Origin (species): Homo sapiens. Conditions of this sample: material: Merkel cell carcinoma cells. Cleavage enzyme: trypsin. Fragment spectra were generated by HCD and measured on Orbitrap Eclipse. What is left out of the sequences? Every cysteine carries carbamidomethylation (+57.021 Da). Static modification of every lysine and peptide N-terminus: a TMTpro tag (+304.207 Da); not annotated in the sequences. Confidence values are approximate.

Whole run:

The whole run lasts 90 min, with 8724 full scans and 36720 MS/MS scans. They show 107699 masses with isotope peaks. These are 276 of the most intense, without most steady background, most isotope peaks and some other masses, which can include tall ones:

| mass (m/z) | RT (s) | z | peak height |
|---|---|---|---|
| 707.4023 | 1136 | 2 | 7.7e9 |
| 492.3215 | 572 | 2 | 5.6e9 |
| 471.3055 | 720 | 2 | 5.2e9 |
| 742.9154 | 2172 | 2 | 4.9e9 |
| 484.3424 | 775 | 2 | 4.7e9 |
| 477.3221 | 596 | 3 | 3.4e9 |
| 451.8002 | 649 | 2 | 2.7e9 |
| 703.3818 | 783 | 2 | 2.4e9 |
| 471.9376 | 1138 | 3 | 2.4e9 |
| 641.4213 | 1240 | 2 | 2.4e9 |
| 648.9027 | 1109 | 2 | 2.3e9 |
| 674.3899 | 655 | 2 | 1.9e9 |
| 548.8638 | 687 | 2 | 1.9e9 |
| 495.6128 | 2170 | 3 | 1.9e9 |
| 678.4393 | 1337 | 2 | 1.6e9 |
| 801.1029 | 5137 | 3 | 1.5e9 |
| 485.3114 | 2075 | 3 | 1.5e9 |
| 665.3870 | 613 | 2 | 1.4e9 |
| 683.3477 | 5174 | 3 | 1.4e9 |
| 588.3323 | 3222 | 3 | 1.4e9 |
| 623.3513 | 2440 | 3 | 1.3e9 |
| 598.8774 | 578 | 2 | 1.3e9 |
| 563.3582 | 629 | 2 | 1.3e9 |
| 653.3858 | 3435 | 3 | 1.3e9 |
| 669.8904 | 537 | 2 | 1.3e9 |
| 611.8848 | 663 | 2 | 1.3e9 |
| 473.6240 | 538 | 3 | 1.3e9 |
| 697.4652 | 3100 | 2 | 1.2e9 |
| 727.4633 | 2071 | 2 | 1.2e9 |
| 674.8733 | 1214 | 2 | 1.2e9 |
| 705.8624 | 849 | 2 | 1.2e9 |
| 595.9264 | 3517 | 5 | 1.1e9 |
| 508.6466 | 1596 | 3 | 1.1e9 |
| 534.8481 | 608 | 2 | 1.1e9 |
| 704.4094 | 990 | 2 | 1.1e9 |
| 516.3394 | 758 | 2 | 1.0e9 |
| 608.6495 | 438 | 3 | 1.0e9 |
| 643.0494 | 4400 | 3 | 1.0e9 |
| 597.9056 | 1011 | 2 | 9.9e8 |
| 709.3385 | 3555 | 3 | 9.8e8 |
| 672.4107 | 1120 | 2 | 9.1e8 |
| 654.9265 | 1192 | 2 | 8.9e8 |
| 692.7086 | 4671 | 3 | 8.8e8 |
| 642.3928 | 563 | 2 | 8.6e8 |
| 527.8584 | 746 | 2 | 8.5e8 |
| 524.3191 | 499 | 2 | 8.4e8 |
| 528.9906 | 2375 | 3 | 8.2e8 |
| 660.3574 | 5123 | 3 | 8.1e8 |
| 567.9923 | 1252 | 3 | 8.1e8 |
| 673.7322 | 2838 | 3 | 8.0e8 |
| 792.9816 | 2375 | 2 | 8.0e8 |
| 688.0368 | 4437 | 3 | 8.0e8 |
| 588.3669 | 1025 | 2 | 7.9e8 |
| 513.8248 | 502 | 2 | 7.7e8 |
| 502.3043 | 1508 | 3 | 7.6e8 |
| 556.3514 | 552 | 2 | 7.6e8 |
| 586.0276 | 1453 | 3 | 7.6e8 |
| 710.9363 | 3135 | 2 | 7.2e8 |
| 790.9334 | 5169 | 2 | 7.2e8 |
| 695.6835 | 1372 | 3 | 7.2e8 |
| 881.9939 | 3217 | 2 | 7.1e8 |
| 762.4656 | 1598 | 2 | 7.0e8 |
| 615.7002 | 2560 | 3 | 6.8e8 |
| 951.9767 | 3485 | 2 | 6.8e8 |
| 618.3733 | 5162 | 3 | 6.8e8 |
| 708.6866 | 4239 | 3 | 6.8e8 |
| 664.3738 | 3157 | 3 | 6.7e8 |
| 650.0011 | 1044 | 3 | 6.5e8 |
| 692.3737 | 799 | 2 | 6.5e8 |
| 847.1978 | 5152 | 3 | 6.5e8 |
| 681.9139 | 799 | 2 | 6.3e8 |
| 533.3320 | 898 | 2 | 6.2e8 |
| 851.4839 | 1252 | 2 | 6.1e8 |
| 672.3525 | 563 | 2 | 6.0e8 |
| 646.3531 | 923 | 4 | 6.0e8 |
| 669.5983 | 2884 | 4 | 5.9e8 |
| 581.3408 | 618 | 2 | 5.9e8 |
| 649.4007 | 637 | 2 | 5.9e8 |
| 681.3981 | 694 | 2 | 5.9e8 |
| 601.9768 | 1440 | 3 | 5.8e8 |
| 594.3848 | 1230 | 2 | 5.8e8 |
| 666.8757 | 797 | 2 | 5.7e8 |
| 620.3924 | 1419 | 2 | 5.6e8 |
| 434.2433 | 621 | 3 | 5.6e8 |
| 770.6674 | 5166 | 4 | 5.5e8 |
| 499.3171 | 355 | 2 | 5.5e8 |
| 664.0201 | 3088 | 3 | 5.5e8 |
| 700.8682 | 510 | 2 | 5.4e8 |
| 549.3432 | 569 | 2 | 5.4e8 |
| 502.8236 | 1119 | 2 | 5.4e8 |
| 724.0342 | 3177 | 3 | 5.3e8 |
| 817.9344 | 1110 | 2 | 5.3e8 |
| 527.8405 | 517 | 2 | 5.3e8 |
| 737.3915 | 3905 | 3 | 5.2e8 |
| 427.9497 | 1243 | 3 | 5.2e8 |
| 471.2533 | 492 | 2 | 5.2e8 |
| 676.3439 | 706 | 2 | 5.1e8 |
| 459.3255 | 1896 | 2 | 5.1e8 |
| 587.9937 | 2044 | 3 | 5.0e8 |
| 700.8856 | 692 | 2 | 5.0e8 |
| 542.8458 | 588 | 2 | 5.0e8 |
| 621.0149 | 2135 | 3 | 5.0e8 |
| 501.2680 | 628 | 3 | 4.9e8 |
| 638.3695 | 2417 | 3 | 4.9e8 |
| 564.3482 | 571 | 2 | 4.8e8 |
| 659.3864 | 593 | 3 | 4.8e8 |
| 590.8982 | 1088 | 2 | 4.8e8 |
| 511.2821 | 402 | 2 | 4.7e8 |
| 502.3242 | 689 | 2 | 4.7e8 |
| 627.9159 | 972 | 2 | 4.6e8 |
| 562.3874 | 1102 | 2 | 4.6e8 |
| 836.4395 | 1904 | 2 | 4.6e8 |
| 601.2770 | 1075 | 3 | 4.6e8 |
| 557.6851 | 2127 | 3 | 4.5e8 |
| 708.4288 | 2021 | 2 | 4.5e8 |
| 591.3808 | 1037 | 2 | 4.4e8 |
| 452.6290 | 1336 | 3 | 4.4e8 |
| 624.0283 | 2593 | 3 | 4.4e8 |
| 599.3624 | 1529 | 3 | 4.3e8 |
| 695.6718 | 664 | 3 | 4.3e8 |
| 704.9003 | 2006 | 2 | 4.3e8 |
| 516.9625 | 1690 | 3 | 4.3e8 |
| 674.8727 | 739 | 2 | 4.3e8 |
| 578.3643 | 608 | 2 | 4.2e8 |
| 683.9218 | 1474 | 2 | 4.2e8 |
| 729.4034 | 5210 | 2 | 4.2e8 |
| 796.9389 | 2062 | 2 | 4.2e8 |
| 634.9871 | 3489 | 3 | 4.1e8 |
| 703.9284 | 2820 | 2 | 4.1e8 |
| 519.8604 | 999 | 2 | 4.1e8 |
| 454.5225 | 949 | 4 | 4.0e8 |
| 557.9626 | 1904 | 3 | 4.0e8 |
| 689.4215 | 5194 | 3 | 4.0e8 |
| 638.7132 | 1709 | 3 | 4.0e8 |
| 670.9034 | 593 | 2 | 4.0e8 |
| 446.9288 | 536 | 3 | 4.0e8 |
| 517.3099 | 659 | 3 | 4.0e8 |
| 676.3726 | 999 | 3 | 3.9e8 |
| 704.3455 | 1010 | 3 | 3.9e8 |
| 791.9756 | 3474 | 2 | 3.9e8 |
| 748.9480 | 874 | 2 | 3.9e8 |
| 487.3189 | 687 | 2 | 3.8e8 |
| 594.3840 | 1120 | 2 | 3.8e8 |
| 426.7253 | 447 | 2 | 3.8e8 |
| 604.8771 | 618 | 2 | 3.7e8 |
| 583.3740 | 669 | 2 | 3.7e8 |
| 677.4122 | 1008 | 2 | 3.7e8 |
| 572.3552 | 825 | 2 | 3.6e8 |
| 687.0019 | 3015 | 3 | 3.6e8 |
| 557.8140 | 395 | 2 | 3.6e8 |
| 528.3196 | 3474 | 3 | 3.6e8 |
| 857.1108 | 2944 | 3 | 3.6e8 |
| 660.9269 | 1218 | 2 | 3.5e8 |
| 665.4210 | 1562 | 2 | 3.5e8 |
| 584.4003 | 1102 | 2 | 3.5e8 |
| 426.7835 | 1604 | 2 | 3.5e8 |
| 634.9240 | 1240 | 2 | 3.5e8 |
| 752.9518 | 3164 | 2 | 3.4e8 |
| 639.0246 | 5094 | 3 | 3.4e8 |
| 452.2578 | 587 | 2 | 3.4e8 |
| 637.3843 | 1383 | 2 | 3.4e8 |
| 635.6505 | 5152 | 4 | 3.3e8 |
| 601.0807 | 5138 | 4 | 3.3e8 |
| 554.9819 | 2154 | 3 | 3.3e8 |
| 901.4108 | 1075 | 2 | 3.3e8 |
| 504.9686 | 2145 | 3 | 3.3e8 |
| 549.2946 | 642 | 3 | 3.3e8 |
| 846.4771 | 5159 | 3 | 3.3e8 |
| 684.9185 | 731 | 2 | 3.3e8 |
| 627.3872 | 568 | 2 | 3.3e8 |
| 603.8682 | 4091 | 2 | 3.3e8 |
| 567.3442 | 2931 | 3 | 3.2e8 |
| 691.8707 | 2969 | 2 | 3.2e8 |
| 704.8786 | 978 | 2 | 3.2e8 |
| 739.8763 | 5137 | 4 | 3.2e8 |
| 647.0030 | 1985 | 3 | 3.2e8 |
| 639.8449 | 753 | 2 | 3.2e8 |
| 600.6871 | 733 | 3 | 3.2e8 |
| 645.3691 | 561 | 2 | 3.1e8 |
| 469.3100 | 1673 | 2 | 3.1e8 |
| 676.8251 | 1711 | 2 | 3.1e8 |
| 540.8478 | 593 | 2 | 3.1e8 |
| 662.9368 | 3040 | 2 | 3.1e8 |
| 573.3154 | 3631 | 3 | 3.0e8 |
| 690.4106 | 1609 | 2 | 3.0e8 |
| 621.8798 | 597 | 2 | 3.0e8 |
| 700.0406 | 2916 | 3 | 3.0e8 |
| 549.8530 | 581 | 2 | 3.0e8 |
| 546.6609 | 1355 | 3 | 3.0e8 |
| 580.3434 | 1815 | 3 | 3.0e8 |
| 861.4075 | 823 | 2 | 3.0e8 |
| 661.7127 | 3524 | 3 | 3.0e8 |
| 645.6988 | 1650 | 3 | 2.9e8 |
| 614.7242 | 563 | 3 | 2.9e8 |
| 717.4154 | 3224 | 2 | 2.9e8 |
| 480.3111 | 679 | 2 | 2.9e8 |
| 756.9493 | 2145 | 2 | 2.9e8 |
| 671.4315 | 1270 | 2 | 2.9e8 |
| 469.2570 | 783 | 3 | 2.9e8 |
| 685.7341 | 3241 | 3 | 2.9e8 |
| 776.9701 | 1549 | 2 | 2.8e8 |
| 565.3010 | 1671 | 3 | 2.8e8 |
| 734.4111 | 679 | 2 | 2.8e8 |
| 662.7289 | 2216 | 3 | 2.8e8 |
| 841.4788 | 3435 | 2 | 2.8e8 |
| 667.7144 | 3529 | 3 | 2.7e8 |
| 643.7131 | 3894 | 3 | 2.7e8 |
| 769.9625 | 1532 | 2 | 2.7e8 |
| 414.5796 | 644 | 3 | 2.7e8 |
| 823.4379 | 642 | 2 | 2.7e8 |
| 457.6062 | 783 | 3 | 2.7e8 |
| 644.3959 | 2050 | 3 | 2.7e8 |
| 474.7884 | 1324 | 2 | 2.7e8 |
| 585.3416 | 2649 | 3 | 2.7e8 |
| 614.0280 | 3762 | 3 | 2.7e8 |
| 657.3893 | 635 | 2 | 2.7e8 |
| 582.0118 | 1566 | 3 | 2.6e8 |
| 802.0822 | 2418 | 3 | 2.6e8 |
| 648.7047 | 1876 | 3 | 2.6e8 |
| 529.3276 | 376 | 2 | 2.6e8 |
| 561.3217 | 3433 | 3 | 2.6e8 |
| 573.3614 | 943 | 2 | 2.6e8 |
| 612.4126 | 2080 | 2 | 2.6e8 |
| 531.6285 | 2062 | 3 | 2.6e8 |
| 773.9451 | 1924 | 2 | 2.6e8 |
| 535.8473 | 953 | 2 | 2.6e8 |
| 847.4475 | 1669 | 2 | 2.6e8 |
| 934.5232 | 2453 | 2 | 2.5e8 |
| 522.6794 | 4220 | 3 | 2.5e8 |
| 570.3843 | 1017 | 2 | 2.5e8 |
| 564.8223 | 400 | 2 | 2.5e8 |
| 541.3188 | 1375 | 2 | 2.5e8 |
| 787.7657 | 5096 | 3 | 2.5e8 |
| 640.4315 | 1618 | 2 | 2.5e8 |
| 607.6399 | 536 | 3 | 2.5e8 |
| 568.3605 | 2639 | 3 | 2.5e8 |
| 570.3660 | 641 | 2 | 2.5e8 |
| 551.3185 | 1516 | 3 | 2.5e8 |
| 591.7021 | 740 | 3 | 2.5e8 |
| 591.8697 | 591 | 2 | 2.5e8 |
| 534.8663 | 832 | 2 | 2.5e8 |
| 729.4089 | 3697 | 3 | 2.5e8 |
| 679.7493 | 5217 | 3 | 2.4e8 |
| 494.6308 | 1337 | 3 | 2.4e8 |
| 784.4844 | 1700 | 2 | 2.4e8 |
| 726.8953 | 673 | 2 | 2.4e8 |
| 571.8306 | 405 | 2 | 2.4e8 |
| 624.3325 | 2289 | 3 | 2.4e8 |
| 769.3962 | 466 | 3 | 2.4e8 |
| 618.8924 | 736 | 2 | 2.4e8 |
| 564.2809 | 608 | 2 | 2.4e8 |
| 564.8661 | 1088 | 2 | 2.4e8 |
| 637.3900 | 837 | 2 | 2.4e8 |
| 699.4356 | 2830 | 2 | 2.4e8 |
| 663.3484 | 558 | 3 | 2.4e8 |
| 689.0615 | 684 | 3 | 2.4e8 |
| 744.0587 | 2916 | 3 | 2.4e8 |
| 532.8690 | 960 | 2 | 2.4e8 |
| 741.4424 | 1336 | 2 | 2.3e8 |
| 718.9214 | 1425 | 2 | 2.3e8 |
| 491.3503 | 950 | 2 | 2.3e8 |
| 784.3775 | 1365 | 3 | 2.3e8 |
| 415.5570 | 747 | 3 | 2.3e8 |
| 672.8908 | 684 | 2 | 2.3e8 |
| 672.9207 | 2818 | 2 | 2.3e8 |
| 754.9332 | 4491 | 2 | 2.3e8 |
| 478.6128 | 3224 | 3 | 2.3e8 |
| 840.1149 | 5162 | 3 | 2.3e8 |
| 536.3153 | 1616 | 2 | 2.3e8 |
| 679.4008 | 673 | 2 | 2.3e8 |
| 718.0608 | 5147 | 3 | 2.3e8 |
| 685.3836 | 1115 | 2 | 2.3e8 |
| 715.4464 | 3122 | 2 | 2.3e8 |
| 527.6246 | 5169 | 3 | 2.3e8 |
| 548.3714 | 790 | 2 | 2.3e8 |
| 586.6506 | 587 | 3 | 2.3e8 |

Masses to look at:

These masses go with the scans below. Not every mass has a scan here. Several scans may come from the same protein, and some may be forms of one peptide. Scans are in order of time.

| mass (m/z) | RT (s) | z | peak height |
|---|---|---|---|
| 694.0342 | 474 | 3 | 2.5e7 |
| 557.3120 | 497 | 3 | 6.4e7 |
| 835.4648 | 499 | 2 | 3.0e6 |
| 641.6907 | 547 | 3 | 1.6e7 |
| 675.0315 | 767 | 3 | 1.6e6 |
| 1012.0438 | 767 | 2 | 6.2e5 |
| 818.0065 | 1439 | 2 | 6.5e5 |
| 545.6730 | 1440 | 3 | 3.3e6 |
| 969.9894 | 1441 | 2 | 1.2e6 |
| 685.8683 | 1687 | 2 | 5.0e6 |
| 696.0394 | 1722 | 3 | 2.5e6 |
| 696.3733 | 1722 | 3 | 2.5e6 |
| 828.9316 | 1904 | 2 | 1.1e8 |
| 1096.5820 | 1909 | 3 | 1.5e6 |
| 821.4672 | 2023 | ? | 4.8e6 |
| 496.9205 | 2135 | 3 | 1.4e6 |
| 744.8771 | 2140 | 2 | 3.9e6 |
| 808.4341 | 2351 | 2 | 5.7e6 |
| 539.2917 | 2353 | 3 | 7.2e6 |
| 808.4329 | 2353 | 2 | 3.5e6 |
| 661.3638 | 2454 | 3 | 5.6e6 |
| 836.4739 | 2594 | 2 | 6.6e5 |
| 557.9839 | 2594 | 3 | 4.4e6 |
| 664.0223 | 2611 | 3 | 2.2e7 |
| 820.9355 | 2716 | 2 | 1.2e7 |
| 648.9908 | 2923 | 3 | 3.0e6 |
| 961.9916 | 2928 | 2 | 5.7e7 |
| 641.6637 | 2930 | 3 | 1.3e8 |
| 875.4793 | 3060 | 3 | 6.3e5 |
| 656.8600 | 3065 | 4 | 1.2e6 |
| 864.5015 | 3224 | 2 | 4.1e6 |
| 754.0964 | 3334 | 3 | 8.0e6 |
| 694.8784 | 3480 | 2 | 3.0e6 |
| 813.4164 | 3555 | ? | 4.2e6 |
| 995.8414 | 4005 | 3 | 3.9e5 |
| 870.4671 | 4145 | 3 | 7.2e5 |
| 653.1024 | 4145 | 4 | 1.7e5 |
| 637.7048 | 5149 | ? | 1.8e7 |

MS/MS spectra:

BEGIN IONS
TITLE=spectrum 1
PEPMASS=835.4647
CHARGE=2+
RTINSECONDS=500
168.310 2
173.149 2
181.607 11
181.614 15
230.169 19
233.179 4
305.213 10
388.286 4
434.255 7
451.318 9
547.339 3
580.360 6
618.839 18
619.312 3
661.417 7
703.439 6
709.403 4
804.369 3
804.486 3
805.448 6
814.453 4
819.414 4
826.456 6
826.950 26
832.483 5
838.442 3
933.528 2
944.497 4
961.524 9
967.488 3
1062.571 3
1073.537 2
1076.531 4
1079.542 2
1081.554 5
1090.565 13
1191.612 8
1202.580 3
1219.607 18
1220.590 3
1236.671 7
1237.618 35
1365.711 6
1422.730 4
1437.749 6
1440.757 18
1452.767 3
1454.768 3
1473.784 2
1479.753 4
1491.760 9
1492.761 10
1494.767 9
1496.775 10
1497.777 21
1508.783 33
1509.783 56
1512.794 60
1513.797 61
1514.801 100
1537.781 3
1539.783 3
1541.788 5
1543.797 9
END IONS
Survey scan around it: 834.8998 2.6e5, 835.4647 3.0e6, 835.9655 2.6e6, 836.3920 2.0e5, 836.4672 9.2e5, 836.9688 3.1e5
Fragment matches:
y1 +K: 451.318
y2 +E: 580.360
y3 +E: 709.403
y4 +E: 838.442
y5 +E: 967.488
y7 +LR: 1236.671
y7^2: 618.839
b1 +E: 434.255
b2 +L: 547.339
b3 +R: 703.439
b4 +E: 832.483
b5 +E: 961.524
b6 +E: 1090.565
b7 +E: 1219.607
b5-NH3: 944.497
b6-NH3: 1073.537
b7-NH3: 1202.580
a4: 804.486
a5: 933.528
a6: 1062.571
a7: 1191.612
precursor-H2O^2: 826.456
precursor-NH3^2: 826.950
cleaved tag: 305.213
Top candidate: ELREEEEK
Assignment confidence: high

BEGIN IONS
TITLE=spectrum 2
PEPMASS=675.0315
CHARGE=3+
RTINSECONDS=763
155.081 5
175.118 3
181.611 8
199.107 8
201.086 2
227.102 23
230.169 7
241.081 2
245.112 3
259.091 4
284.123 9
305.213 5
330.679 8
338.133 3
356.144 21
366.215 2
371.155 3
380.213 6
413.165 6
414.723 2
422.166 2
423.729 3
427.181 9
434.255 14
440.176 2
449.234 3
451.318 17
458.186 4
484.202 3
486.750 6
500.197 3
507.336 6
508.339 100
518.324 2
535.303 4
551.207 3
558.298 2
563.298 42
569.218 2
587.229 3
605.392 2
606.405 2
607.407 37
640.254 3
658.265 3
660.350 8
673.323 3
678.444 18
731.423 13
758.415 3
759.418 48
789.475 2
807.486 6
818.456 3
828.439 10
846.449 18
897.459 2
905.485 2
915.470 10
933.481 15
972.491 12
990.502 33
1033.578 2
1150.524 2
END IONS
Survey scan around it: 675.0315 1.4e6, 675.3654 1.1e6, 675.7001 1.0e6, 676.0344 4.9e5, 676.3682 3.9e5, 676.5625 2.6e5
Fragment matches:
y1 +K: 451.318
y2 +G: 508.339
y3 +V: 607.407
y4 +A: 678.444
y5 +E: 807.486
y7 +PE: 1033.578
b1 +E: 434.255
b2 +E: 563.298
b3 +P: 660.350
b4 +V: 759.418
b5 +S: 846.449
b6 +S: 933.481
b7 +G: 990.502
y5-H2O: 789.475
b5-H2O: 828.439
b6-H2O: 915.470
b7-H2O: 972.491
a2: 535.303
a4: 731.423
a5: 818.456
a6: 905.485
int. GP: 155.081
int. EP-CO: 199.107
int. EA: 201.086
int. EP: 227.102
int. EE-H2O: 241.081
int. EE: 259.091
int. GPE: 284.123
int. PEE-H2O: 338.133
int. PEE: 356.144
int. SGPE: 371.155
int. GPEE: 413.165
int. PEEA: 427.181
cleaved tag: 305.213
Top candidate: EEPVSSGPEEAVGK
Assignment confidence: high

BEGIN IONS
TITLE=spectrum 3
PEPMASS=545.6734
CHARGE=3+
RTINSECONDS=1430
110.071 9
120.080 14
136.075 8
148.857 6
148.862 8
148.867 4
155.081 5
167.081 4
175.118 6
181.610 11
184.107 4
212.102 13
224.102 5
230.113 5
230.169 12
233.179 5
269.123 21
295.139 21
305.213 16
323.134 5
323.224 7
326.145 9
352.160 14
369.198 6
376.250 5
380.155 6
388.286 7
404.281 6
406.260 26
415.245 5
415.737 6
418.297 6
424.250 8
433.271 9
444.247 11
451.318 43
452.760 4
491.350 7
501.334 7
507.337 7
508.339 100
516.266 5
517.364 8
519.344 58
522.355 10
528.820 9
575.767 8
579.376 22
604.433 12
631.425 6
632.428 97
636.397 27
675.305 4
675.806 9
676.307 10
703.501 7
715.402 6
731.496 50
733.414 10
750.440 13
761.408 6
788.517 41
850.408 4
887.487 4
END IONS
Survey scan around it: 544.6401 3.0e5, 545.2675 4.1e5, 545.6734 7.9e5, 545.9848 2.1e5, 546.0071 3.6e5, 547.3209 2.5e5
Fragment matches:
y1 +K: 451.318
y2 +G: 508.339
y3 +A: 579.376
y4 +G: 636.397
y5 +N: 750.440
y6^2 +P: 424.250
y7^2 +G: 452.760
b1 +T: 406.260
b2 +I: 519.344
b3 +L: 632.428
b4 +V: 731.496
b5 +G: 788.517
y5-NH3: 733.414
y6-NH3^2: 415.737
y7-NH3: 887.487
y7-NH3^2: 444.247
b2-H2O: 501.334
a2: 491.350
a3: 604.433
a4: 703.501
int. GP: 155.081
int. PN-CO: 184.107
int. PN: 212.102
int. GPN: 269.123
int. GPNG: 326.145
cleaved tag: 305.213
Top candidate: TILVGPNGAGK
Assignment confidence: high

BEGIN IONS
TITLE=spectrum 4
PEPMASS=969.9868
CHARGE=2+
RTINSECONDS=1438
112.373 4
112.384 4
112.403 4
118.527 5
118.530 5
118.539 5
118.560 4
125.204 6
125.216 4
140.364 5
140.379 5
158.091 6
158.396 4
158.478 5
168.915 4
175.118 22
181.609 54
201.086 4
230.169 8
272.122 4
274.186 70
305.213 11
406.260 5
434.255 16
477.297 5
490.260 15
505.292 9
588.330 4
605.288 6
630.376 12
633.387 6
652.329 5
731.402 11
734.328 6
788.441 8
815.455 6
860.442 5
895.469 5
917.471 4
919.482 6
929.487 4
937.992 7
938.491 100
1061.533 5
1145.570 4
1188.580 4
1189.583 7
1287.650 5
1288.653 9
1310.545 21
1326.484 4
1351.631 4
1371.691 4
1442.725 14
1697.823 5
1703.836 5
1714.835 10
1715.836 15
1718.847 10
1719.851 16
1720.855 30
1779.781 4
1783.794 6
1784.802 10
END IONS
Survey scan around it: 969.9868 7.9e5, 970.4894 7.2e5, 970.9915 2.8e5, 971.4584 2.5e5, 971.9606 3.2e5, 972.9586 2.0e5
Fragment matches:
y1 +R: 175.118
y7: 731.402
y8 +E: 860.442
y11 +QAE: 1188.580
y12 +V: 1287.650
b1 +E: 434.255
b2 +A: 505.292
b3 +M[Oxidation]: 652.329
y1-NH3: 158.091
b3-CH4SO: 588.330
b5-CH4SO: 815.455
a1: 406.260
a2: 477.297
precursor-CH4SO^2: 937.992
cleaved tag: 305.213
Top candidate: EAM[Oxidation]VQAEEAAAEITR
Assignment confidence: fairly high

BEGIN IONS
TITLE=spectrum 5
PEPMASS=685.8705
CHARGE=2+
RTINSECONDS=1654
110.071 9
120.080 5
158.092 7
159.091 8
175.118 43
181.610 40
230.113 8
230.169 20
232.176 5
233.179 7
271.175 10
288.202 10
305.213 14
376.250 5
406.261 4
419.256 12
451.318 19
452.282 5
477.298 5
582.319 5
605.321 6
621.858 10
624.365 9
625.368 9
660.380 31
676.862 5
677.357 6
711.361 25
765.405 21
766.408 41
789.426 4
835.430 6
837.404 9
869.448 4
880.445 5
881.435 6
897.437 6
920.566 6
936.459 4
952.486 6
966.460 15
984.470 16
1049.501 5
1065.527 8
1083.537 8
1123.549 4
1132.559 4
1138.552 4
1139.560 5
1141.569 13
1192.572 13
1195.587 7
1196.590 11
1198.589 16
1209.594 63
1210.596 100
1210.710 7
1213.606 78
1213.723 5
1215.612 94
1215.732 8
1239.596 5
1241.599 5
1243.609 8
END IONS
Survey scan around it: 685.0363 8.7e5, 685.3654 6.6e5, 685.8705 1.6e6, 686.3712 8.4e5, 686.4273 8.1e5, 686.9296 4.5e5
Fragment matches:
y1 +R: 175.118
y2 +I: 288.202
y5 +WSV: 660.380
y6 +E: 789.426
y7 +Y: 952.486
b1 +N: 419.256
b2 +Y: 582.319
b3 +E: 711.361
b4 +W: 897.437
b5 +S: 984.470
b6 +V: 1083.537
y1-NH3: 158.092
y2-NH3: 271.175
b5-H2O: 966.460
b6-H2O: 1065.527
a4: 869.448
precursor-H2O^2: 676.862
precursor-NH3^2: 677.357
immonium W: 159.091
cleaved tag: 305.213
Top candidate: NYEWSVIR
Assignment confidence: high

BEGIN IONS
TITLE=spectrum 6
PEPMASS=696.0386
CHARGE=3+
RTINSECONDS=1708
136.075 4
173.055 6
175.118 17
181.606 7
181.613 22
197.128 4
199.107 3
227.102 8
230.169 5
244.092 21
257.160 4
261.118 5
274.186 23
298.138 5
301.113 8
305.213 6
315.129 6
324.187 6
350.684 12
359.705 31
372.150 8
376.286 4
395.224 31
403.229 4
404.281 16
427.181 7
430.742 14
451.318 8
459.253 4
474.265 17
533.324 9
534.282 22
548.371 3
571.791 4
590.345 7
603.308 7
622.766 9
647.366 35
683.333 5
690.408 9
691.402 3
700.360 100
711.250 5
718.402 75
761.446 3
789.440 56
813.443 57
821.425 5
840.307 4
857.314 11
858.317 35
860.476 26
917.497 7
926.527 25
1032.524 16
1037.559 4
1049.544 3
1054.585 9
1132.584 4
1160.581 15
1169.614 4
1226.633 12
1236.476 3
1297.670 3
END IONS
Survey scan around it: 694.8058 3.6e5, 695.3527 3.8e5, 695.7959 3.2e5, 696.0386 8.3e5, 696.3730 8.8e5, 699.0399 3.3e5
Fragment matches:
y1 +R: 175.118
y2 +V: 274.186
y3 +E: 403.229
y4 +A: 474.265
y5 +E: 603.308
y6 +P: 700.360
y6^2: 350.684
y7 +L: 813.443
y8 +I: 926.527
y9 +Q: 1054.585
y10 +D: 1169.614
y11 +G: 1226.633
y12 +A: 1297.670
b1 +V: 404.281
b2 +E: 533.324
b3 +G: 590.345
b4 +G: 647.366
b5 +A: 718.402
b6 +A: 789.440
b7 +A: 860.476
b8 +G: 917.497
b9 +D: 1032.524
b10 +Q: 1160.581
y2-NH3: 257.160
y6-NH3: 683.333
y9-NH3: 1037.559
a1: 376.286
a5: 690.408
a6: 761.446
a10: 1132.584
int. GD: 173.055
int. PE-CO: 199.107
int. PE: 227.102
int. DQ: 244.092
int. PEA: 298.138
int. GDQ: 301.113
int. EGGA: 315.129
int. AGDQ: 372.150
int. PEAE: 427.181
cleaved tag: 305.213
Top candidate: VEGGAAAGDQILPEAEVR
Assignment confidence: high

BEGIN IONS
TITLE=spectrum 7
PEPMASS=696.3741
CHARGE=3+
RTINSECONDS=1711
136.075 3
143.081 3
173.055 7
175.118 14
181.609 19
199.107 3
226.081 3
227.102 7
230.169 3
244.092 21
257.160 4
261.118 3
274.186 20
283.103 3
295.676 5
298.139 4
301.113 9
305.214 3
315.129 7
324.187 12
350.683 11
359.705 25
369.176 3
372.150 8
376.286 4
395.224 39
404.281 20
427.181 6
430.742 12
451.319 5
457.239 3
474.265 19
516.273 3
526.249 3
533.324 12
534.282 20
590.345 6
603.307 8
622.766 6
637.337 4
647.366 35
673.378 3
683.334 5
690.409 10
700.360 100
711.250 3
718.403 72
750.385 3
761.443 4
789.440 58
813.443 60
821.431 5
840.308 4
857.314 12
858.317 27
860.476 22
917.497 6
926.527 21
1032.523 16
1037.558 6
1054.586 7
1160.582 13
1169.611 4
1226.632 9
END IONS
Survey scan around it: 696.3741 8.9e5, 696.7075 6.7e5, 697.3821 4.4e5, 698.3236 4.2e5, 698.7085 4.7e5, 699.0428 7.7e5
Fragment matches:
y1 +R: 175.118
y2 +V: 274.186
y4 +AE: 474.265
y5 +E: 603.307
y6 +P: 700.360
y6^2: 350.683
y7 +L: 813.443
y8 +I: 926.527
y9 +Q: 1054.586
y10 +D: 1169.611
y11 +G: 1226.632
b1 +V: 404.281
b2 +E: 533.324
b3 +G: 590.345
b4 +G: 647.366
b5 +A: 718.403
b6 +A: 789.440
b7 +A: 860.476
b8 +G: 917.497
b9 +D: 1032.523
b10 +Q: 1160.582
y2-NH3: 257.160
y4-NH3: 457.239
y6-NH3: 683.334
y9-NH3: 1037.558
a1: 376.286
a5: 690.409
a6: 761.443
int. AA: 143.081
int. GD: 173.055
int. PE-CO: 199.107
int. PE: 227.102
int. DQ: 244.092
int. PEA: 298.139
int. GDQ: 301.113
int. EGGA: 315.129
int. AGDQ: 372.150
int. PEAE: 427.181
int. PEAEV: 526.249
cleaved tag: 305.214
Top candidate: VEGGAAAGDQILPEAEVR with an M+1 precursor
Assignment confidence: high

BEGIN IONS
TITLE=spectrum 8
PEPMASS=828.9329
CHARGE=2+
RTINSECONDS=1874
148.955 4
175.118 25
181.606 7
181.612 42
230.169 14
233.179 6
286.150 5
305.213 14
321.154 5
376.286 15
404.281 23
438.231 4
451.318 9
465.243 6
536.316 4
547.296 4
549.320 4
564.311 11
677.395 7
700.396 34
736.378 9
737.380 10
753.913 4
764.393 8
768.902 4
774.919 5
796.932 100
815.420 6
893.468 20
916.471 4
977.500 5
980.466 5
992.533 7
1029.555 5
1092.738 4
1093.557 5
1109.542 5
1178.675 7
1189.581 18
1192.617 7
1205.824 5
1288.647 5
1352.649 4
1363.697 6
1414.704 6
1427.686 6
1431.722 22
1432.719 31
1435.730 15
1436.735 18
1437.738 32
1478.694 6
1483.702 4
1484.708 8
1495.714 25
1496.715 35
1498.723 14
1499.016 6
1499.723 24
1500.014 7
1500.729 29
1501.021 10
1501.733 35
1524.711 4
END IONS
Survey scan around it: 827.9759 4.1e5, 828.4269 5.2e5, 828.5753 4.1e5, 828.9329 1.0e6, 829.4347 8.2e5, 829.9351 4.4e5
Fragment matches:
y1 +R: 175.118
y6: 764.393
y8 +TD: 980.466
y9 +L: 1093.557
b1 +V: 404.281
b2 +C: 564.311
b3 +L: 677.395
b5 +TD: 893.468
b6 +V: 992.533
y2-H2O: 286.150
y6-CH4SO: 700.396
y7-CH4SO: 815.420
y8-CH4SO: 916.471
y9-CH4SO: 1029.555
y10-CH4SO: 1189.581
a1: 376.286
a2: 536.316
precursor-CH4SO^2: 796.932
cleaved tag: 305.213
Top candidate: VCLTDVTIM[Oxidation]ER
Assignment confidence: high

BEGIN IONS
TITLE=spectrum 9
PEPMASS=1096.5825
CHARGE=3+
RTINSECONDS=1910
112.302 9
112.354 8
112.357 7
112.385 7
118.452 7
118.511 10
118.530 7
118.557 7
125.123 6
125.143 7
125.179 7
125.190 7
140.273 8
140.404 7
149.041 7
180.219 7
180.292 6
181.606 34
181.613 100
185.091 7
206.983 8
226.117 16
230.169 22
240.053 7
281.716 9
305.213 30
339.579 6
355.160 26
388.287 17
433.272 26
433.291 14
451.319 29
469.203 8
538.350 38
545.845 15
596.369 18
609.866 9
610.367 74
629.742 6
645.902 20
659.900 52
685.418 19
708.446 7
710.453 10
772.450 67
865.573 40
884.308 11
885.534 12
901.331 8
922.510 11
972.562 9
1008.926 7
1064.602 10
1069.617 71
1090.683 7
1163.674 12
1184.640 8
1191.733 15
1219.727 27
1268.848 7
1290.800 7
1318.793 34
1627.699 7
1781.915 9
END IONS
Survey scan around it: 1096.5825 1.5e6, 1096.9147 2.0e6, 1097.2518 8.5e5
Fragment matches:
y1 +K: 451.319
y2 +S: 538.350
y3 +F: 685.418
y4 +S: 772.450
y5 +I: 885.534
y6 +S: 972.562
y7 +P: 1069.617
y8 +D: 1184.640
b1 +Q: 433.272
b2 +K: 865.573
b2^2: 433.291
b4 +PQ: 1090.683
b4^2: 545.845
b5 +E: 1219.727
b5^2: 610.367
b6 +V: 1318.793
b6^2: 659.900
b11^2: 922.510
a5: 1191.733
a6: 1290.800
int. PS: 185.091
int. PQ: 226.117
int. PQE: 355.160
int. PQEN: 469.203
cleaved tag: 305.213
Top candidate: QKPQEVPQENGMEDPSISFSK
Assignment confidence: high

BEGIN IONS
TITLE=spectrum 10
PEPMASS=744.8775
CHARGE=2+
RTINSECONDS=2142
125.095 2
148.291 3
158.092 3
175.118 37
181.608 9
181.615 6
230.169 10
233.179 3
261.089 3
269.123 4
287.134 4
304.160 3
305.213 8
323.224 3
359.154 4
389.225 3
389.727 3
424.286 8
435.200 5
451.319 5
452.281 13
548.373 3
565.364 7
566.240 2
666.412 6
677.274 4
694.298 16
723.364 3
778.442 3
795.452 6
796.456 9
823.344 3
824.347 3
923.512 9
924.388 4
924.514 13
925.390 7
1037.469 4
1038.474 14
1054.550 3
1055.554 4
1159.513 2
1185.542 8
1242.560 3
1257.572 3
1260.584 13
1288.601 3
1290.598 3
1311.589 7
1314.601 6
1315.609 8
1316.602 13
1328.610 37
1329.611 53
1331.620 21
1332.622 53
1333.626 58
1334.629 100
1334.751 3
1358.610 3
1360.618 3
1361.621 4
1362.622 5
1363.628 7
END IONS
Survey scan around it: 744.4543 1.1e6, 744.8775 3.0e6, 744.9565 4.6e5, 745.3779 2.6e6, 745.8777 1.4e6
Fragment matches:
y1 +R: 175.118
y2 +E: 304.160
y3 +M: 435.200
y4 +M: 566.240
y5 +Q: 694.298
y6 +E: 823.344
y7 +T: 924.388
y8 +L: 1037.469
b1 +F: 452.281
b2 +L: 565.364
b3 +T: 666.412
b4 +E: 795.452
b5 +Q: 923.512
b6 +M: 1054.550
y1-NH3: 158.092
y2-NH3: 287.134
y5-NH3: 677.274
a1: 424.286
int. TEQ: 359.154
cleaved tag: 305.213
b6 isotope: 1055.554
Top candidate: FLTEQMMER
Assignment confidence: high

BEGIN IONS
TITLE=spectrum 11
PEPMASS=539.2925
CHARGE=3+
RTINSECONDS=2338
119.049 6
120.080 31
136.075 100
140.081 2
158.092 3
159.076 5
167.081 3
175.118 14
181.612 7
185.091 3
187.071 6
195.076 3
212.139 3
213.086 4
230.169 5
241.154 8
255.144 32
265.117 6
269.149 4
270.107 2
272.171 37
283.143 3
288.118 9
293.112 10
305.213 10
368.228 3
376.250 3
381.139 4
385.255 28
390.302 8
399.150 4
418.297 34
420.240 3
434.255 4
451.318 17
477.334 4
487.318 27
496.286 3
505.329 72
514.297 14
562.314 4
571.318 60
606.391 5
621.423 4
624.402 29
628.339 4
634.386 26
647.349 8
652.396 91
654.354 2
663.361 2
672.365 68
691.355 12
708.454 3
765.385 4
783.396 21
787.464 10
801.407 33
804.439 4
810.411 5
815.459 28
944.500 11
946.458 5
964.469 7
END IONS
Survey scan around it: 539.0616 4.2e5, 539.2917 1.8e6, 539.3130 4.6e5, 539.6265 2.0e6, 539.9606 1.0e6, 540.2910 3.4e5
Fragment matches:
y1 +R: 175.118
y2 +P: 272.171
y3 +I: 385.255
y4 +E: 514.297
y5 +G: 571.318
y6 +T: 672.365
y7 +E: 801.407
y8 +Y: 964.469
b1 +L: 418.297
b2 +S: 505.329
b3 +F: 652.396
b4 +Y: 815.459
b5 +E: 944.500
y1-NH3: 158.092
y2-NH3: 255.144
y3-NH3: 368.228
y4-H2O: 496.286
y6-H2O: 654.354
y7-H2O: 783.396
y8-H2O: 946.458
b2-H2O: 487.318
b3-H2O: 634.386
a1: 390.302
a2: 477.334
a3: 624.402
a4: 787.464
int. TG: 159.076
int. GE: 187.071
int. YE-CO: 265.117
int. ETG-H2O: 270.107
int. ETG: 288.118
int. YE: 293.112
immonium F: 120.080
immonium Y: 136.075
cleaved tag: 305.213
Top candidate: LSFYETGEIPR
Assignment confidence: high

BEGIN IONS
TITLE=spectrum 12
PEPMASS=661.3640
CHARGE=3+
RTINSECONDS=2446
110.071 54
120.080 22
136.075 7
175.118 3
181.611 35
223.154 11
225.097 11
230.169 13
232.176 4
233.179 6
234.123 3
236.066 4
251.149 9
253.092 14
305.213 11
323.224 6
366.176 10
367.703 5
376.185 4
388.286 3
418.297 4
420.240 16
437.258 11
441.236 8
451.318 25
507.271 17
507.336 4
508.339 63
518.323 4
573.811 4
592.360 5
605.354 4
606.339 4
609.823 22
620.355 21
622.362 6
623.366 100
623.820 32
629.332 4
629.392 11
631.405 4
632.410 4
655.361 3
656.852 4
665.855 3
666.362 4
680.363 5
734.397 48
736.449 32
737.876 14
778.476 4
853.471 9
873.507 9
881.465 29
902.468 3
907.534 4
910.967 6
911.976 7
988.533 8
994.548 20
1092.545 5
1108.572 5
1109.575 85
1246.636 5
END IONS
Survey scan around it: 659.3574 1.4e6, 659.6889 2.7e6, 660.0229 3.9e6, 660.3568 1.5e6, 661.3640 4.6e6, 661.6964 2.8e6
Fragment matches:
y1 +K: 451.318
y2 +G: 508.339
y3 +N[Deamidated]: 623.366
y4 +I: 736.449
y5 +H: 873.507
y5^2: 437.258
y6 +D: 988.533
b1 +D: 420.240
b2 +S: 507.271
b3 +I: 620.355
b4 +N: 734.397
b5 +F: 881.465
b6 +L: 994.548
b7 +D: 1109.575
b8 +H: 1246.636
b8^2: 623.820
b9^2 +I: 680.363
b10^2 +N[Deamidated]: 737.876
y3-H2O: 605.354
y3-NH3: 606.339
b7-NH3: 1092.545
a3: 592.360
a5: 853.471
precursor-H2O^3: 655.361
int. HI-CO: 223.154
int. DH-CO: 225.097
int. HI: 251.149
int. DH: 253.092
int. LDH: 366.176
int. FLD: 376.185
immonium H: 110.071
immonium F: 120.080
cleaved tag: 305.213
Top candidate: DSINFLDHIN[Deamidated]GK
Assignment confidence: high

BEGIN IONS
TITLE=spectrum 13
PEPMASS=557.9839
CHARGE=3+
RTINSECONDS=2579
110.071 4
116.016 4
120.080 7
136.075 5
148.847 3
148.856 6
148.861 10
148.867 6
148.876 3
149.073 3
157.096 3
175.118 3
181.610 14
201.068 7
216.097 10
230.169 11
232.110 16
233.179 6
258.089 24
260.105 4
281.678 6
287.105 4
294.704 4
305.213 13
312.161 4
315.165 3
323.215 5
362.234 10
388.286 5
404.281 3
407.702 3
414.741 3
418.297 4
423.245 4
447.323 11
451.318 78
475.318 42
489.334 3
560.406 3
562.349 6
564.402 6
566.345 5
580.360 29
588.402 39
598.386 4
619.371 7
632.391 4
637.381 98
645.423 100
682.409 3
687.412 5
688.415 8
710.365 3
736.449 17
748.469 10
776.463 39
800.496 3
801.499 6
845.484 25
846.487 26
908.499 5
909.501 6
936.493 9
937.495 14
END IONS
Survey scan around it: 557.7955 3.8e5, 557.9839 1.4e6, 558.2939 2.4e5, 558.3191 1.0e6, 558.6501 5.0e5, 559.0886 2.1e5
Fragment matches:
y1 +K: 451.318
y2 +E: 580.360
y3 +G: 637.381
y4 +V: 736.449
b1 +G: 362.234
b2 +L: 475.318
b3 +L: 588.402
b4 +G: 645.423
b5 +M: 776.463
b6 +C: 936.493
y2-H2O: 562.349
y2-H2O^2: 281.678
y3-H2O: 619.371
a2: 447.323
a3: 560.406
a5: 748.469
a6: 908.499
int. VG: 157.096
int. CV-CO: 232.110
int. CV: 260.105
cleaved tag: 305.213
Top candidate: GLLGMCVGEK
Assignment confidence: high

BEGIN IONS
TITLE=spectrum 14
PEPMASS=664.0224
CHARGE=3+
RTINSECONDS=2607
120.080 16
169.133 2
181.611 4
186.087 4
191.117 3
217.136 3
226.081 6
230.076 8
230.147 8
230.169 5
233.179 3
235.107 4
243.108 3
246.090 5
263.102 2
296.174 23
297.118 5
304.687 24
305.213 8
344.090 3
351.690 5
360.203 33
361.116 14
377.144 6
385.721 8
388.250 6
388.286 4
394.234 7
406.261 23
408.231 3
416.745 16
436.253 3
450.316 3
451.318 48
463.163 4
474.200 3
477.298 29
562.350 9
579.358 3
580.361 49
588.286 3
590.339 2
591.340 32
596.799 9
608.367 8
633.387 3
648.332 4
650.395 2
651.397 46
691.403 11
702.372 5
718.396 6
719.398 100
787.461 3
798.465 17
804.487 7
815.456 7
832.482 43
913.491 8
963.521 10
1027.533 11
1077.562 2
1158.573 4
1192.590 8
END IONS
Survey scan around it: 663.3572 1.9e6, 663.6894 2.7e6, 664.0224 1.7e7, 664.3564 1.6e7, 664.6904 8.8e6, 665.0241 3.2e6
Fragment matches:
y1 +K: 451.318
y2 +E: 580.361
y3 +A: 651.397
y4 +F: 798.465
y5 +D: 913.491
y6 +N: 1027.533
y7 +M: 1158.573
b1 +T: 406.261
b2 +A: 477.298
b3 +N: 591.340
b4 +Q: 719.398
b5 +L: 832.482
b6 +M: 963.521
b7 +N: 1077.562
b8 +D: 1192.590
y2-H2O: 562.350
y3-H2O: 633.387
b4-NH3: 702.372
b5-NH3: 815.456
a4: 691.403
a5: 804.487
int. AN: 186.087
int. ND: 230.076
int. DF-CO: 235.107
int. NQ: 243.108
int. MN: 246.090
int. DF: 263.102
int. MND: 361.116
int. NDF: 377.144
int. LMND: 474.200
immonium F: 120.080
cleaved tag: 305.213
Top candidate: TANQLMNDFAEK
Assignment confidence: high

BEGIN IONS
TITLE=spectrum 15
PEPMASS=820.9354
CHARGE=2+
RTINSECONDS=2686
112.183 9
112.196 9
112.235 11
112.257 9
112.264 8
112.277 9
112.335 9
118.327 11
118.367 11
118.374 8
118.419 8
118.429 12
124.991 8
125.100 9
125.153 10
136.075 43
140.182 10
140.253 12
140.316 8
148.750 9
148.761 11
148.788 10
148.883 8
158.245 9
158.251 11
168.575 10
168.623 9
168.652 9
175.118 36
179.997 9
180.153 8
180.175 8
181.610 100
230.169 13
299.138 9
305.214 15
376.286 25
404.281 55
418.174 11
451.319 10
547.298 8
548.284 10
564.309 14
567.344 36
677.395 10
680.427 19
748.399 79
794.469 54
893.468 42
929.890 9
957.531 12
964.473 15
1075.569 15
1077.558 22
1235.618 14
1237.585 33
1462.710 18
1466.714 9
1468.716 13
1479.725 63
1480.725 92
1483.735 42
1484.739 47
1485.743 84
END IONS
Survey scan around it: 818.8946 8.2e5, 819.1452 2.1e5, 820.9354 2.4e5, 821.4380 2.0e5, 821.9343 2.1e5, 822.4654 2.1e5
Relative to scan 8, the neutral mass is about 16.00 Da lighter. The peaks in common include scan 8's b1, b2, b3, b5 and y1. Shifted by that mass: scan 8's y6 to 748.399, y8 to 964.473, y9 to 1077.558.
Fragment matches:
y1 +R: 175.118
y4 +IME: 548.284
y6 +VT: 748.399
y8 +TD: 964.473
y9 +L: 1077.558
y10 +C: 1237.585
b1 +V: 404.281
b2 +C: 564.309
b3 +L: 677.395
b5 +TD: 893.468
y3-NH3: 418.174
b7-H2O: 1075.569
a1: 376.286
cleaved tag: 305.214
Top candidate: VCLTDVTIMER
Assignment confidence: high

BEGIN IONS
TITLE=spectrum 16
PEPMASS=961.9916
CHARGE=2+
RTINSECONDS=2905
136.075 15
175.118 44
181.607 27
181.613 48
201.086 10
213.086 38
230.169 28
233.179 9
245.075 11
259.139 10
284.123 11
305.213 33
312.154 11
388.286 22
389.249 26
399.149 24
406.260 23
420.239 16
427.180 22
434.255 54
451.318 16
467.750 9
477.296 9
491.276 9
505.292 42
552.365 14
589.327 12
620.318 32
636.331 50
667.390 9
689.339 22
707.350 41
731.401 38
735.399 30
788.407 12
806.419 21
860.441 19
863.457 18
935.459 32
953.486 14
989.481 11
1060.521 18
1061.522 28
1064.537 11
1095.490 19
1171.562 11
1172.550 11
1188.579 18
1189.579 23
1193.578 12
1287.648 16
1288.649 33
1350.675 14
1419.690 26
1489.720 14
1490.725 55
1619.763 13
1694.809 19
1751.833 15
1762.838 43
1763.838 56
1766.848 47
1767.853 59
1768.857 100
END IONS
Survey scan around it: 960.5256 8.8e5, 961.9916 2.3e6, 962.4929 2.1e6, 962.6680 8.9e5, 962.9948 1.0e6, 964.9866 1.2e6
Against scan 4, the neutral mass is about 15.99 Da lighter. Recurring here: that scan's b1, b2, y1, y7, y8, y11 and y12. Moved by the same mass: that scan's b3 to 636.331.
Fragment matches:
y1 +R: 175.118
y3 +IT: 389.249
y5 +AE: 589.327
y7 +AA: 731.401
y8 +E: 860.441
y9 +E: 989.481
y10 +A: 1060.521
y11 +Q: 1188.579
y12 +V: 1287.648
y14 +AM: 1489.720
b1 +E: 434.255
b2 +A: 505.292
b3 +M: 636.331
b4 +V: 735.399
b5 +Q: 863.457
y2-NH3: 259.139
y11-NH3: 1171.562
a1: 406.260
a2: 477.296
cleaved tag: 305.213
y11 isotope: 1189.579
Top candidate: EAMVQAEEAAAEITR
Assignment confidence: high

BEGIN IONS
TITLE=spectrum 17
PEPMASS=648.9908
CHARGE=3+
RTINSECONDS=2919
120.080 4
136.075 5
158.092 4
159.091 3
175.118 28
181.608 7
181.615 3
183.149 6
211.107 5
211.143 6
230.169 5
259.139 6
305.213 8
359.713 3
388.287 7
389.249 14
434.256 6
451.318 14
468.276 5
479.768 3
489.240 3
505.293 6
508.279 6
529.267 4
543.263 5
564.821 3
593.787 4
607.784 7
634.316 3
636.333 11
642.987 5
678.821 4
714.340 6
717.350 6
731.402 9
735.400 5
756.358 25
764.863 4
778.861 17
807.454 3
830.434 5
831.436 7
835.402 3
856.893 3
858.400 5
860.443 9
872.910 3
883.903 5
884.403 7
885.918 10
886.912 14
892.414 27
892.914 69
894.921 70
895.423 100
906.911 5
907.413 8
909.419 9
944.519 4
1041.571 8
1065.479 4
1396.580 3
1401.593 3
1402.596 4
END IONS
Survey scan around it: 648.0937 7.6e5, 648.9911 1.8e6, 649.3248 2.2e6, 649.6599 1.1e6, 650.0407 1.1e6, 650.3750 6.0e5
Relative to scan 16, this peptide measures about 21.98 Da heavier. Recurring here: that scan's b1, b2, b3, b4, y1, y3, y7 and y8.
Fragment matches:
y1 +R: 175.118
y3 +IT: 389.249
y7: 731.402
y8 +E: 860.443
y14^2: 756.358
b1 +E: 434.256
b2 +A: 505.293
b3 +M: 636.333
b4 +V: 735.400
y1-NH3: 158.092
y2-NH3: 259.139
y10-NH3: 1065.479
precursor-H2O^3: 642.987
cleaved tag: 305.213
Top candidate: EAMVQAEEAAAEITR plus a sodium ion in place of a proton (+21.982 Da), site not determined
Assignment confidence: fairly high

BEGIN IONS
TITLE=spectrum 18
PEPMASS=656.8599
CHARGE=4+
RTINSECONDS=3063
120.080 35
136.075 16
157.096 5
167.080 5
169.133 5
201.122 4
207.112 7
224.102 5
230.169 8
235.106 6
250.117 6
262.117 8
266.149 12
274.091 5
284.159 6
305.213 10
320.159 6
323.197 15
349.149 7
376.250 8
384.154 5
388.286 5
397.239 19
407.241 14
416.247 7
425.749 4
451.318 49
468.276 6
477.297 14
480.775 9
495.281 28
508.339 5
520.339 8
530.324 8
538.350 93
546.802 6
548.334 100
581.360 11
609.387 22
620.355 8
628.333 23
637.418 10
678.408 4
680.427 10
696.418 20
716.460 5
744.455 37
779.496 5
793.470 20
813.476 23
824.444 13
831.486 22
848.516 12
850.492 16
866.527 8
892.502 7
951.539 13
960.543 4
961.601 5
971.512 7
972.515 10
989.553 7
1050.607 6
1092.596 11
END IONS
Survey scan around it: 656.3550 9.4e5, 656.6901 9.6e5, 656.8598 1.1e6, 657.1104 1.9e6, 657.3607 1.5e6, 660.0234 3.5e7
Fragment matches:
y1 +K: 451.318
y2 +S: 538.350
y3 +A: 609.387
y4 +S: 696.418
y5 +P: 793.470
y5^2: 397.239
y6 +G: 850.492
y6^2: 425.749
y7 +T: 951.539
y8 +V: 1050.607
b1 +A: 376.250
b2 +T: 477.297
b3 +A: 548.334
b5 +PV: 744.455
b6 +S: 831.486
b8 +FN: 1092.596
y4-H2O: 678.408
b3-H2O: 530.324
b6-H2O: 813.476
b7-H2O: 960.543
a3: 520.339
a5: 716.460
int. GV: 157.096
int. VT: 201.122
int. SF-CO: 207.112
int. SF: 235.106
int. FN: 262.117
int. PVS-H2O: 266.149
int. PVS: 284.159
int. YGV: 320.159
int. SFN: 349.149
int. YYG: 384.154
immonium F: 120.080
immonium Y: 136.075
cleaved tag: 305.213
Top candidate: ATAPVSFNYYGVVTGPSASK
Assignment confidence: high
Probable co-eluting peptide: LSDFGFCAQVSK/3 at m/z 656.36, with b3 620.355, y3 637.418, b5 824.444, b6 971.512

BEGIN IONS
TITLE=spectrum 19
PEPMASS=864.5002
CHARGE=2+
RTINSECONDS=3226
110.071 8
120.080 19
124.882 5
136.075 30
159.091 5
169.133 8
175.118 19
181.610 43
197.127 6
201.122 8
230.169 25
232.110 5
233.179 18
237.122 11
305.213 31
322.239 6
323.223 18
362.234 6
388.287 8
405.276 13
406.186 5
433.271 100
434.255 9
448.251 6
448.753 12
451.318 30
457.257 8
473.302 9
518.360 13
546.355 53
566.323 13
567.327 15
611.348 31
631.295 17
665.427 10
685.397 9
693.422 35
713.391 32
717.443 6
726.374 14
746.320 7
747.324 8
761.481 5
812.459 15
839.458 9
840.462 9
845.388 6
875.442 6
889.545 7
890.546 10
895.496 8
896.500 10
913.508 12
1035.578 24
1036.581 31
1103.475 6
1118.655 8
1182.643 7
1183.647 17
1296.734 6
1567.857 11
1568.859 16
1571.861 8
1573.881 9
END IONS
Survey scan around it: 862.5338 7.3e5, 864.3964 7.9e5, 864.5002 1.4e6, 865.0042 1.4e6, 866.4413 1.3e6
Fragment matches:
y1 +K: 451.318
y2 +C: 611.348
y3 +D: 726.374
y4 +L: 839.458
y6 +PV: 1035.578
y7 +F: 1182.643
b1 +Q: 433.271
b2 +I: 546.355
b3 +F: 693.422
b5 +PV: 889.545
a1: 405.276
a2: 518.360
a3: 665.427
immonium F: 120.080
cleaved tag: 305.213
y4 isotope: 840.462
y6 isotope: 1036.581
Top candidate: QIFPVLDCK
Assignment confidence: high

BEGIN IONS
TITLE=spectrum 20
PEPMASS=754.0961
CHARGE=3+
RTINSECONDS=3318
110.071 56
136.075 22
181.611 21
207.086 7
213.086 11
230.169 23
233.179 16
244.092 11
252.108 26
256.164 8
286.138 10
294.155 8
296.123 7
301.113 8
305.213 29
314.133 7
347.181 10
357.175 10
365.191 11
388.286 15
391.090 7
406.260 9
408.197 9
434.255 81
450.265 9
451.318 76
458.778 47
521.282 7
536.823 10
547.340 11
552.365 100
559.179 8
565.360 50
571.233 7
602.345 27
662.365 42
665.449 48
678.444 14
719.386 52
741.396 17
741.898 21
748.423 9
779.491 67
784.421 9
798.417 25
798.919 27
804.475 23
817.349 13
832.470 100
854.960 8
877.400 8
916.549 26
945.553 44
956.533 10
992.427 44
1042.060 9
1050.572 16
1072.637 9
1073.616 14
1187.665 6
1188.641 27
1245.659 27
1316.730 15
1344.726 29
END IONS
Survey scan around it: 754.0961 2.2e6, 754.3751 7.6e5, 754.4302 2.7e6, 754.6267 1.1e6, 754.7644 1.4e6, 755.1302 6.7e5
Fragment matches:
y1 +K: 451.318
y2 +T: 552.365
y3 +I: 665.449
y4 +N: 779.491
y5 +H: 916.549
y5^2: 458.778
y7 +GV: 1072.637
y7^2: 536.823
y8 +D: 1187.665
b1 +E: 434.255
b2 +L: 547.340
b3 +D: 662.365
b4 +G: 719.386
b5 +I: 832.470
b6 +I: 945.553
b7 +Q: 1073.616
b8 +D: 1188.641
b9 +G: 1245.659
b10 +V: 1344.726
b11^2 +H: 741.396
b12^2 +N: 798.417
b13^2 +I: 854.960
y5-NH3^2: 450.265
a1: 406.260
a5: 804.475
a10: 1316.730
precursor-NH3^3: 748.423
int. QD: 244.092
int. HN: 252.108
int. LDG: 286.138
int. GVH: 294.155
int. QDG: 301.113
int. IQD: 357.175
int. HNI: 365.191
int. GVHN: 408.197
immonium H: 110.071
cleaved tag: 305.213
b11^2 isotope: 741.898
b12^2 isotope: 798.919
Top candidate: ELDGIIQDGVHNITK
Assignment confidence: high

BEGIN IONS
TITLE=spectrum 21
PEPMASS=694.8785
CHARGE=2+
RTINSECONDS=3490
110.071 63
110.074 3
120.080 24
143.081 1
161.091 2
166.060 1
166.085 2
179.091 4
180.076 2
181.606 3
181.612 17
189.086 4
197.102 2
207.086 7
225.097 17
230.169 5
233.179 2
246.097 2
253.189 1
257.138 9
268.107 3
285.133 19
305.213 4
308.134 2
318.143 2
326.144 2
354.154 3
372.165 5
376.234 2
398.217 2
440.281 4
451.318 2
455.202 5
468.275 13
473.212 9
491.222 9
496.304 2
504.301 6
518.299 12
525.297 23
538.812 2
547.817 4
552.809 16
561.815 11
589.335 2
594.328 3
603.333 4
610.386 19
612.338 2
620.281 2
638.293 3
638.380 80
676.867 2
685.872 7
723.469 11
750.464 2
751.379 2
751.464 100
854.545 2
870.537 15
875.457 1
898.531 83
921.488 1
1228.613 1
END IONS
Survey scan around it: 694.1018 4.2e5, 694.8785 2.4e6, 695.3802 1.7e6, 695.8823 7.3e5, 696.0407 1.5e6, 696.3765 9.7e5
Fragment matches:
y1 +F: 166.085
y4 +HST: 491.222
y5 +F: 638.293
y6 +I: 751.379
b1 +Y: 468.275
b2 +G: 525.297
b3 +L: 638.380
b4 +I: 751.464
b5 +F: 898.531
b6^2 +H: 518.299
b7^2 +S: 561.815
b8^2 +T: 612.338
y4-H2O: 473.212
y5-H2O: 620.281
b7-H2O^2: 552.809
b8-H2O^2: 603.333
a1: 440.281
a3: 610.386
a4: 723.469
a5: 870.537
precursor-H2O^2: 685.872
int. ST-CO: 161.091
int. ST: 189.086
int. HS-CO: 197.102
int. HS-H2O: 207.086
int. HS: 225.097
int. FH-CO: 257.138
int. FH: 285.133
int. HST-H2O: 308.134
int. HST: 326.144
int. FHS-H2O: 354.154
int. FHS: 372.165
int. IFH: 398.217
immonium H: 110.071
immonium F: 120.080
cleaved tag: 305.213
Top candidate: YGLIFHSTF
Assignment confidence: high

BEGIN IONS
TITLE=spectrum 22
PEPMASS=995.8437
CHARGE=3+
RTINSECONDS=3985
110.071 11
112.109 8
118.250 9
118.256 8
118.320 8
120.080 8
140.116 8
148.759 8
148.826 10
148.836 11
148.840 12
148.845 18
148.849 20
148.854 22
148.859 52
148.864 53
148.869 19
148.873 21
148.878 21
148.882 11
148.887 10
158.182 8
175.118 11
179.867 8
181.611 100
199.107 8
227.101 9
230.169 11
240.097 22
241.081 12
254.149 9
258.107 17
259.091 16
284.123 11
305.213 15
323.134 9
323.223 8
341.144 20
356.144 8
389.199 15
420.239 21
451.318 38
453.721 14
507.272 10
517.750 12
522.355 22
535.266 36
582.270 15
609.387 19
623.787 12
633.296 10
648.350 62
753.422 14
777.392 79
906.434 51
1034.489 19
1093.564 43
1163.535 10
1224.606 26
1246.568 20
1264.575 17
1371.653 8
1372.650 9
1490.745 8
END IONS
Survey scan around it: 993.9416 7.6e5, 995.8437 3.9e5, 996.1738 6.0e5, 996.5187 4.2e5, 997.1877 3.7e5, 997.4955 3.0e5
Fragment matches:
y1 +K: 451.318
y2 +A: 522.355
y3 +S: 609.387
y7: 1093.564
y8 +M: 1224.606
b1 +N[Deamidated]: 420.239
b2 +D: 535.266
b3 +I: 648.350
b4 +E: 777.392
b5 +E: 906.434
b6 +Q: 1034.489
b7 +E: 1163.535
b8 +T: 1264.575
b10 +LL: 1490.745
b8-H2O: 1246.568
a2: 507.272
int. PEE: 356.144
cleaved tag: 305.213
Top candidate: N[Deamidated]DIEEQETLLGTIMPEEESAK
Assignment confidence: high

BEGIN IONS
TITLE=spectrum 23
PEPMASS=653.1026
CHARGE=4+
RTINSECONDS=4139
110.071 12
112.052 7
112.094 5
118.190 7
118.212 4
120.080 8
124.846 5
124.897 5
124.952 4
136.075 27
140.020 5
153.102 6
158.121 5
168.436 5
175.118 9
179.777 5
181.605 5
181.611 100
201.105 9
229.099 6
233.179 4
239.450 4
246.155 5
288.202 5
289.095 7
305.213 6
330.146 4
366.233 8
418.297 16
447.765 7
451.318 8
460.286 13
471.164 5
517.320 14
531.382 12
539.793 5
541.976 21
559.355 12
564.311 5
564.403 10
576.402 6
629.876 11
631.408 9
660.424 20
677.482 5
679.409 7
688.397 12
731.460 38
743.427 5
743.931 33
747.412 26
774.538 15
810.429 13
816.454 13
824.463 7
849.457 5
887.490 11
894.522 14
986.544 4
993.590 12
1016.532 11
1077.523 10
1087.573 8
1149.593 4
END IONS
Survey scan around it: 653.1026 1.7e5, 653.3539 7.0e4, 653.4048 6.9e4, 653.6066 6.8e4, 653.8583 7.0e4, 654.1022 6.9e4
Fragment matches:
y1 +R: 175.118
y2 +A: 246.155
y4 +TI: 460.286
y5 +V: 559.355
y6 +E: 688.397
y7 +Q: 816.454
y8 +A: 887.490
y9 +E: 1016.532
y10 +A: 1087.573
b1 +L: 418.297
b2 +I: 531.382
b3 +E: 660.424
b4 +A: 731.460
b5 +Y: 894.522
b6 +V: 993.590
immonium Y: 136.075
cleaved tag: 305.213
Top candidate: LIEAYVIQCQAEAQEVTIAR
Assignment confidence: high

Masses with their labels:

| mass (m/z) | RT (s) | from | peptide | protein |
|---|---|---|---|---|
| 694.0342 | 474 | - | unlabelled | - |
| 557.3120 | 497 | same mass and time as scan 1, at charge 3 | ELREEEEK | ZMAT2 |
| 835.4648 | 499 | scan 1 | ELREEEEK | ZMAT2 |
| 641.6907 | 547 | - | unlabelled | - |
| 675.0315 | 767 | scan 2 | EEPVSSGPEEAVGK | NOP56 |
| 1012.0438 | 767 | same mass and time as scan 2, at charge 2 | EEPVSSGPEEAVGK | NOP56 |
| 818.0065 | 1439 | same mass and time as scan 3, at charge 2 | TILVGPNGAGK | RAD50 |
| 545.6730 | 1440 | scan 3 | TILVGPNGAGK | RAD50 |
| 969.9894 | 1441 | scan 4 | EAM[Oxidation]VQAEEAAAEITR | NOP56 |
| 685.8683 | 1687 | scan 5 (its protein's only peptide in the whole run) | NYEWSVIR | PEG3 (rests on one peptide) |
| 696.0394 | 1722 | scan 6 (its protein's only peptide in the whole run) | VEGGAAAGDQILPEAEVR | HCN4 (rests on one peptide) |
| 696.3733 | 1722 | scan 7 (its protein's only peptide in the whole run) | VEGGAAAGDQILPEAEVR with an M+1 precursor | HCN4 (rests on one peptide) |
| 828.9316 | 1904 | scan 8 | VCLTDVTIM[Oxidation]ER | RAD50 |
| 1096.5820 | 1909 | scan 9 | QKPQEVPQENGMEDPSISFSK | NOP56 |
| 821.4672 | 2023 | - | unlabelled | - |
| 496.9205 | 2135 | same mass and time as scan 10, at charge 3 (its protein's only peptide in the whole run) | FLTEQMMER | STAG1 (rests on one peptide) |
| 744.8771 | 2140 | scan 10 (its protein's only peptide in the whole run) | FLTEQMMER | STAG1 (rests on one peptide) |
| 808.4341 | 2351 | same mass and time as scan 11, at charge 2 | LSFYETGEIPR | NOP56 |
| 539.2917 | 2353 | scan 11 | LSFYETGEIPR | NOP56 |
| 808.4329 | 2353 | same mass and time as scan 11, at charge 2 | LSFYETGEIPR | NOP56 |
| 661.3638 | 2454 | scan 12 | DSINFLDHIN[Deamidated]GK | ZMAT2 |
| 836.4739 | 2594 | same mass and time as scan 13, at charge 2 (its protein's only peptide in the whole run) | GLLGMCVGEK | FKBP9 (rests on one peptide) |
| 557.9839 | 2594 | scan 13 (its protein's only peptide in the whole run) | GLLGMCVGEK | FKBP9 (rests on one peptide) |
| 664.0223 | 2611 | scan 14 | TANQLMNDFAEK | RAD50 |
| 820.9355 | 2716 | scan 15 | VCLTDVTIMER | RAD50 |
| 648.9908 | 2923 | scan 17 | EAMVQAEEAAAEITR with a sodium ion in place of a proton (+21.982 Da) (unlocalised) | NOP56 |
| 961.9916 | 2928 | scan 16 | EAMVQAEEAAAEITR | NOP56 |
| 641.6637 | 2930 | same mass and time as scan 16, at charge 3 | EAMVQAEEAAAEITR | NOP56 |
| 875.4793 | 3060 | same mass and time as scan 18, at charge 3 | ATAPVSFNYYGVVTGPSASK | BROX |
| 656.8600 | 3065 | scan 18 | ATAPVSFNYYGVVTGPSASK | BROX |
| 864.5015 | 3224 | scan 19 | QIFPVLDCK | SUPV3L1 |
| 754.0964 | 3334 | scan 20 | ELDGIIQDGVHNITK | SUPV3L1 |
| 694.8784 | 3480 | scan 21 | YGLIFHSTF | NOP56 |
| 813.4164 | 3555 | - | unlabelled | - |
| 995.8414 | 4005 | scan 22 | N[Deamidated]DIEEQETLLGTIMPEEESAK | RAD50 |
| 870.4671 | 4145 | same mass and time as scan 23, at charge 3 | LIEAYVIQCQAEAQEVTIAR | BROX |
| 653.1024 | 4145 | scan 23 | LIEAYVIQCQAEAQEVTIAR | BROX |
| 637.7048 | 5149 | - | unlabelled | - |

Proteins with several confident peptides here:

- Scans 1 and 12: 2 peptides of Zinc finger matrin-type protein 2 (ZMAT2, Q96NC0). These scans cover residues 91-102 and 148-155 of its 199 residues.
- Scans 2, 4, 9, 11, 16, 17 and 21: 5 peptides of Nucleolar protein 56 (NOP56, O00567). These scans cover residues 348-356, 405-415, 423-437, 485-505 and 565-578 of its 594 residues.
- Scans 3, 8, 14, 15 and 22: 4 peptides of DNA repair protein RAD50 (RAD50, Q92878). These scans cover residues 32-42, 410-421 and 766-797 of its 1312 residues.
- Scans 18 and 23: 2 peptides of BRO1 domain-containing protein BROX (BROX, Q5VW32). These scans cover residues 12-31 and 179-198 of its 411 residues.
- Scans 19 and 20: 2 peptides of ATP-dependent RNA helicase SUPV3L1, mitochondrial (SUPV3L1, Q8IYB8). These scans cover residues 168-176 and 661-675 of its 786 residues.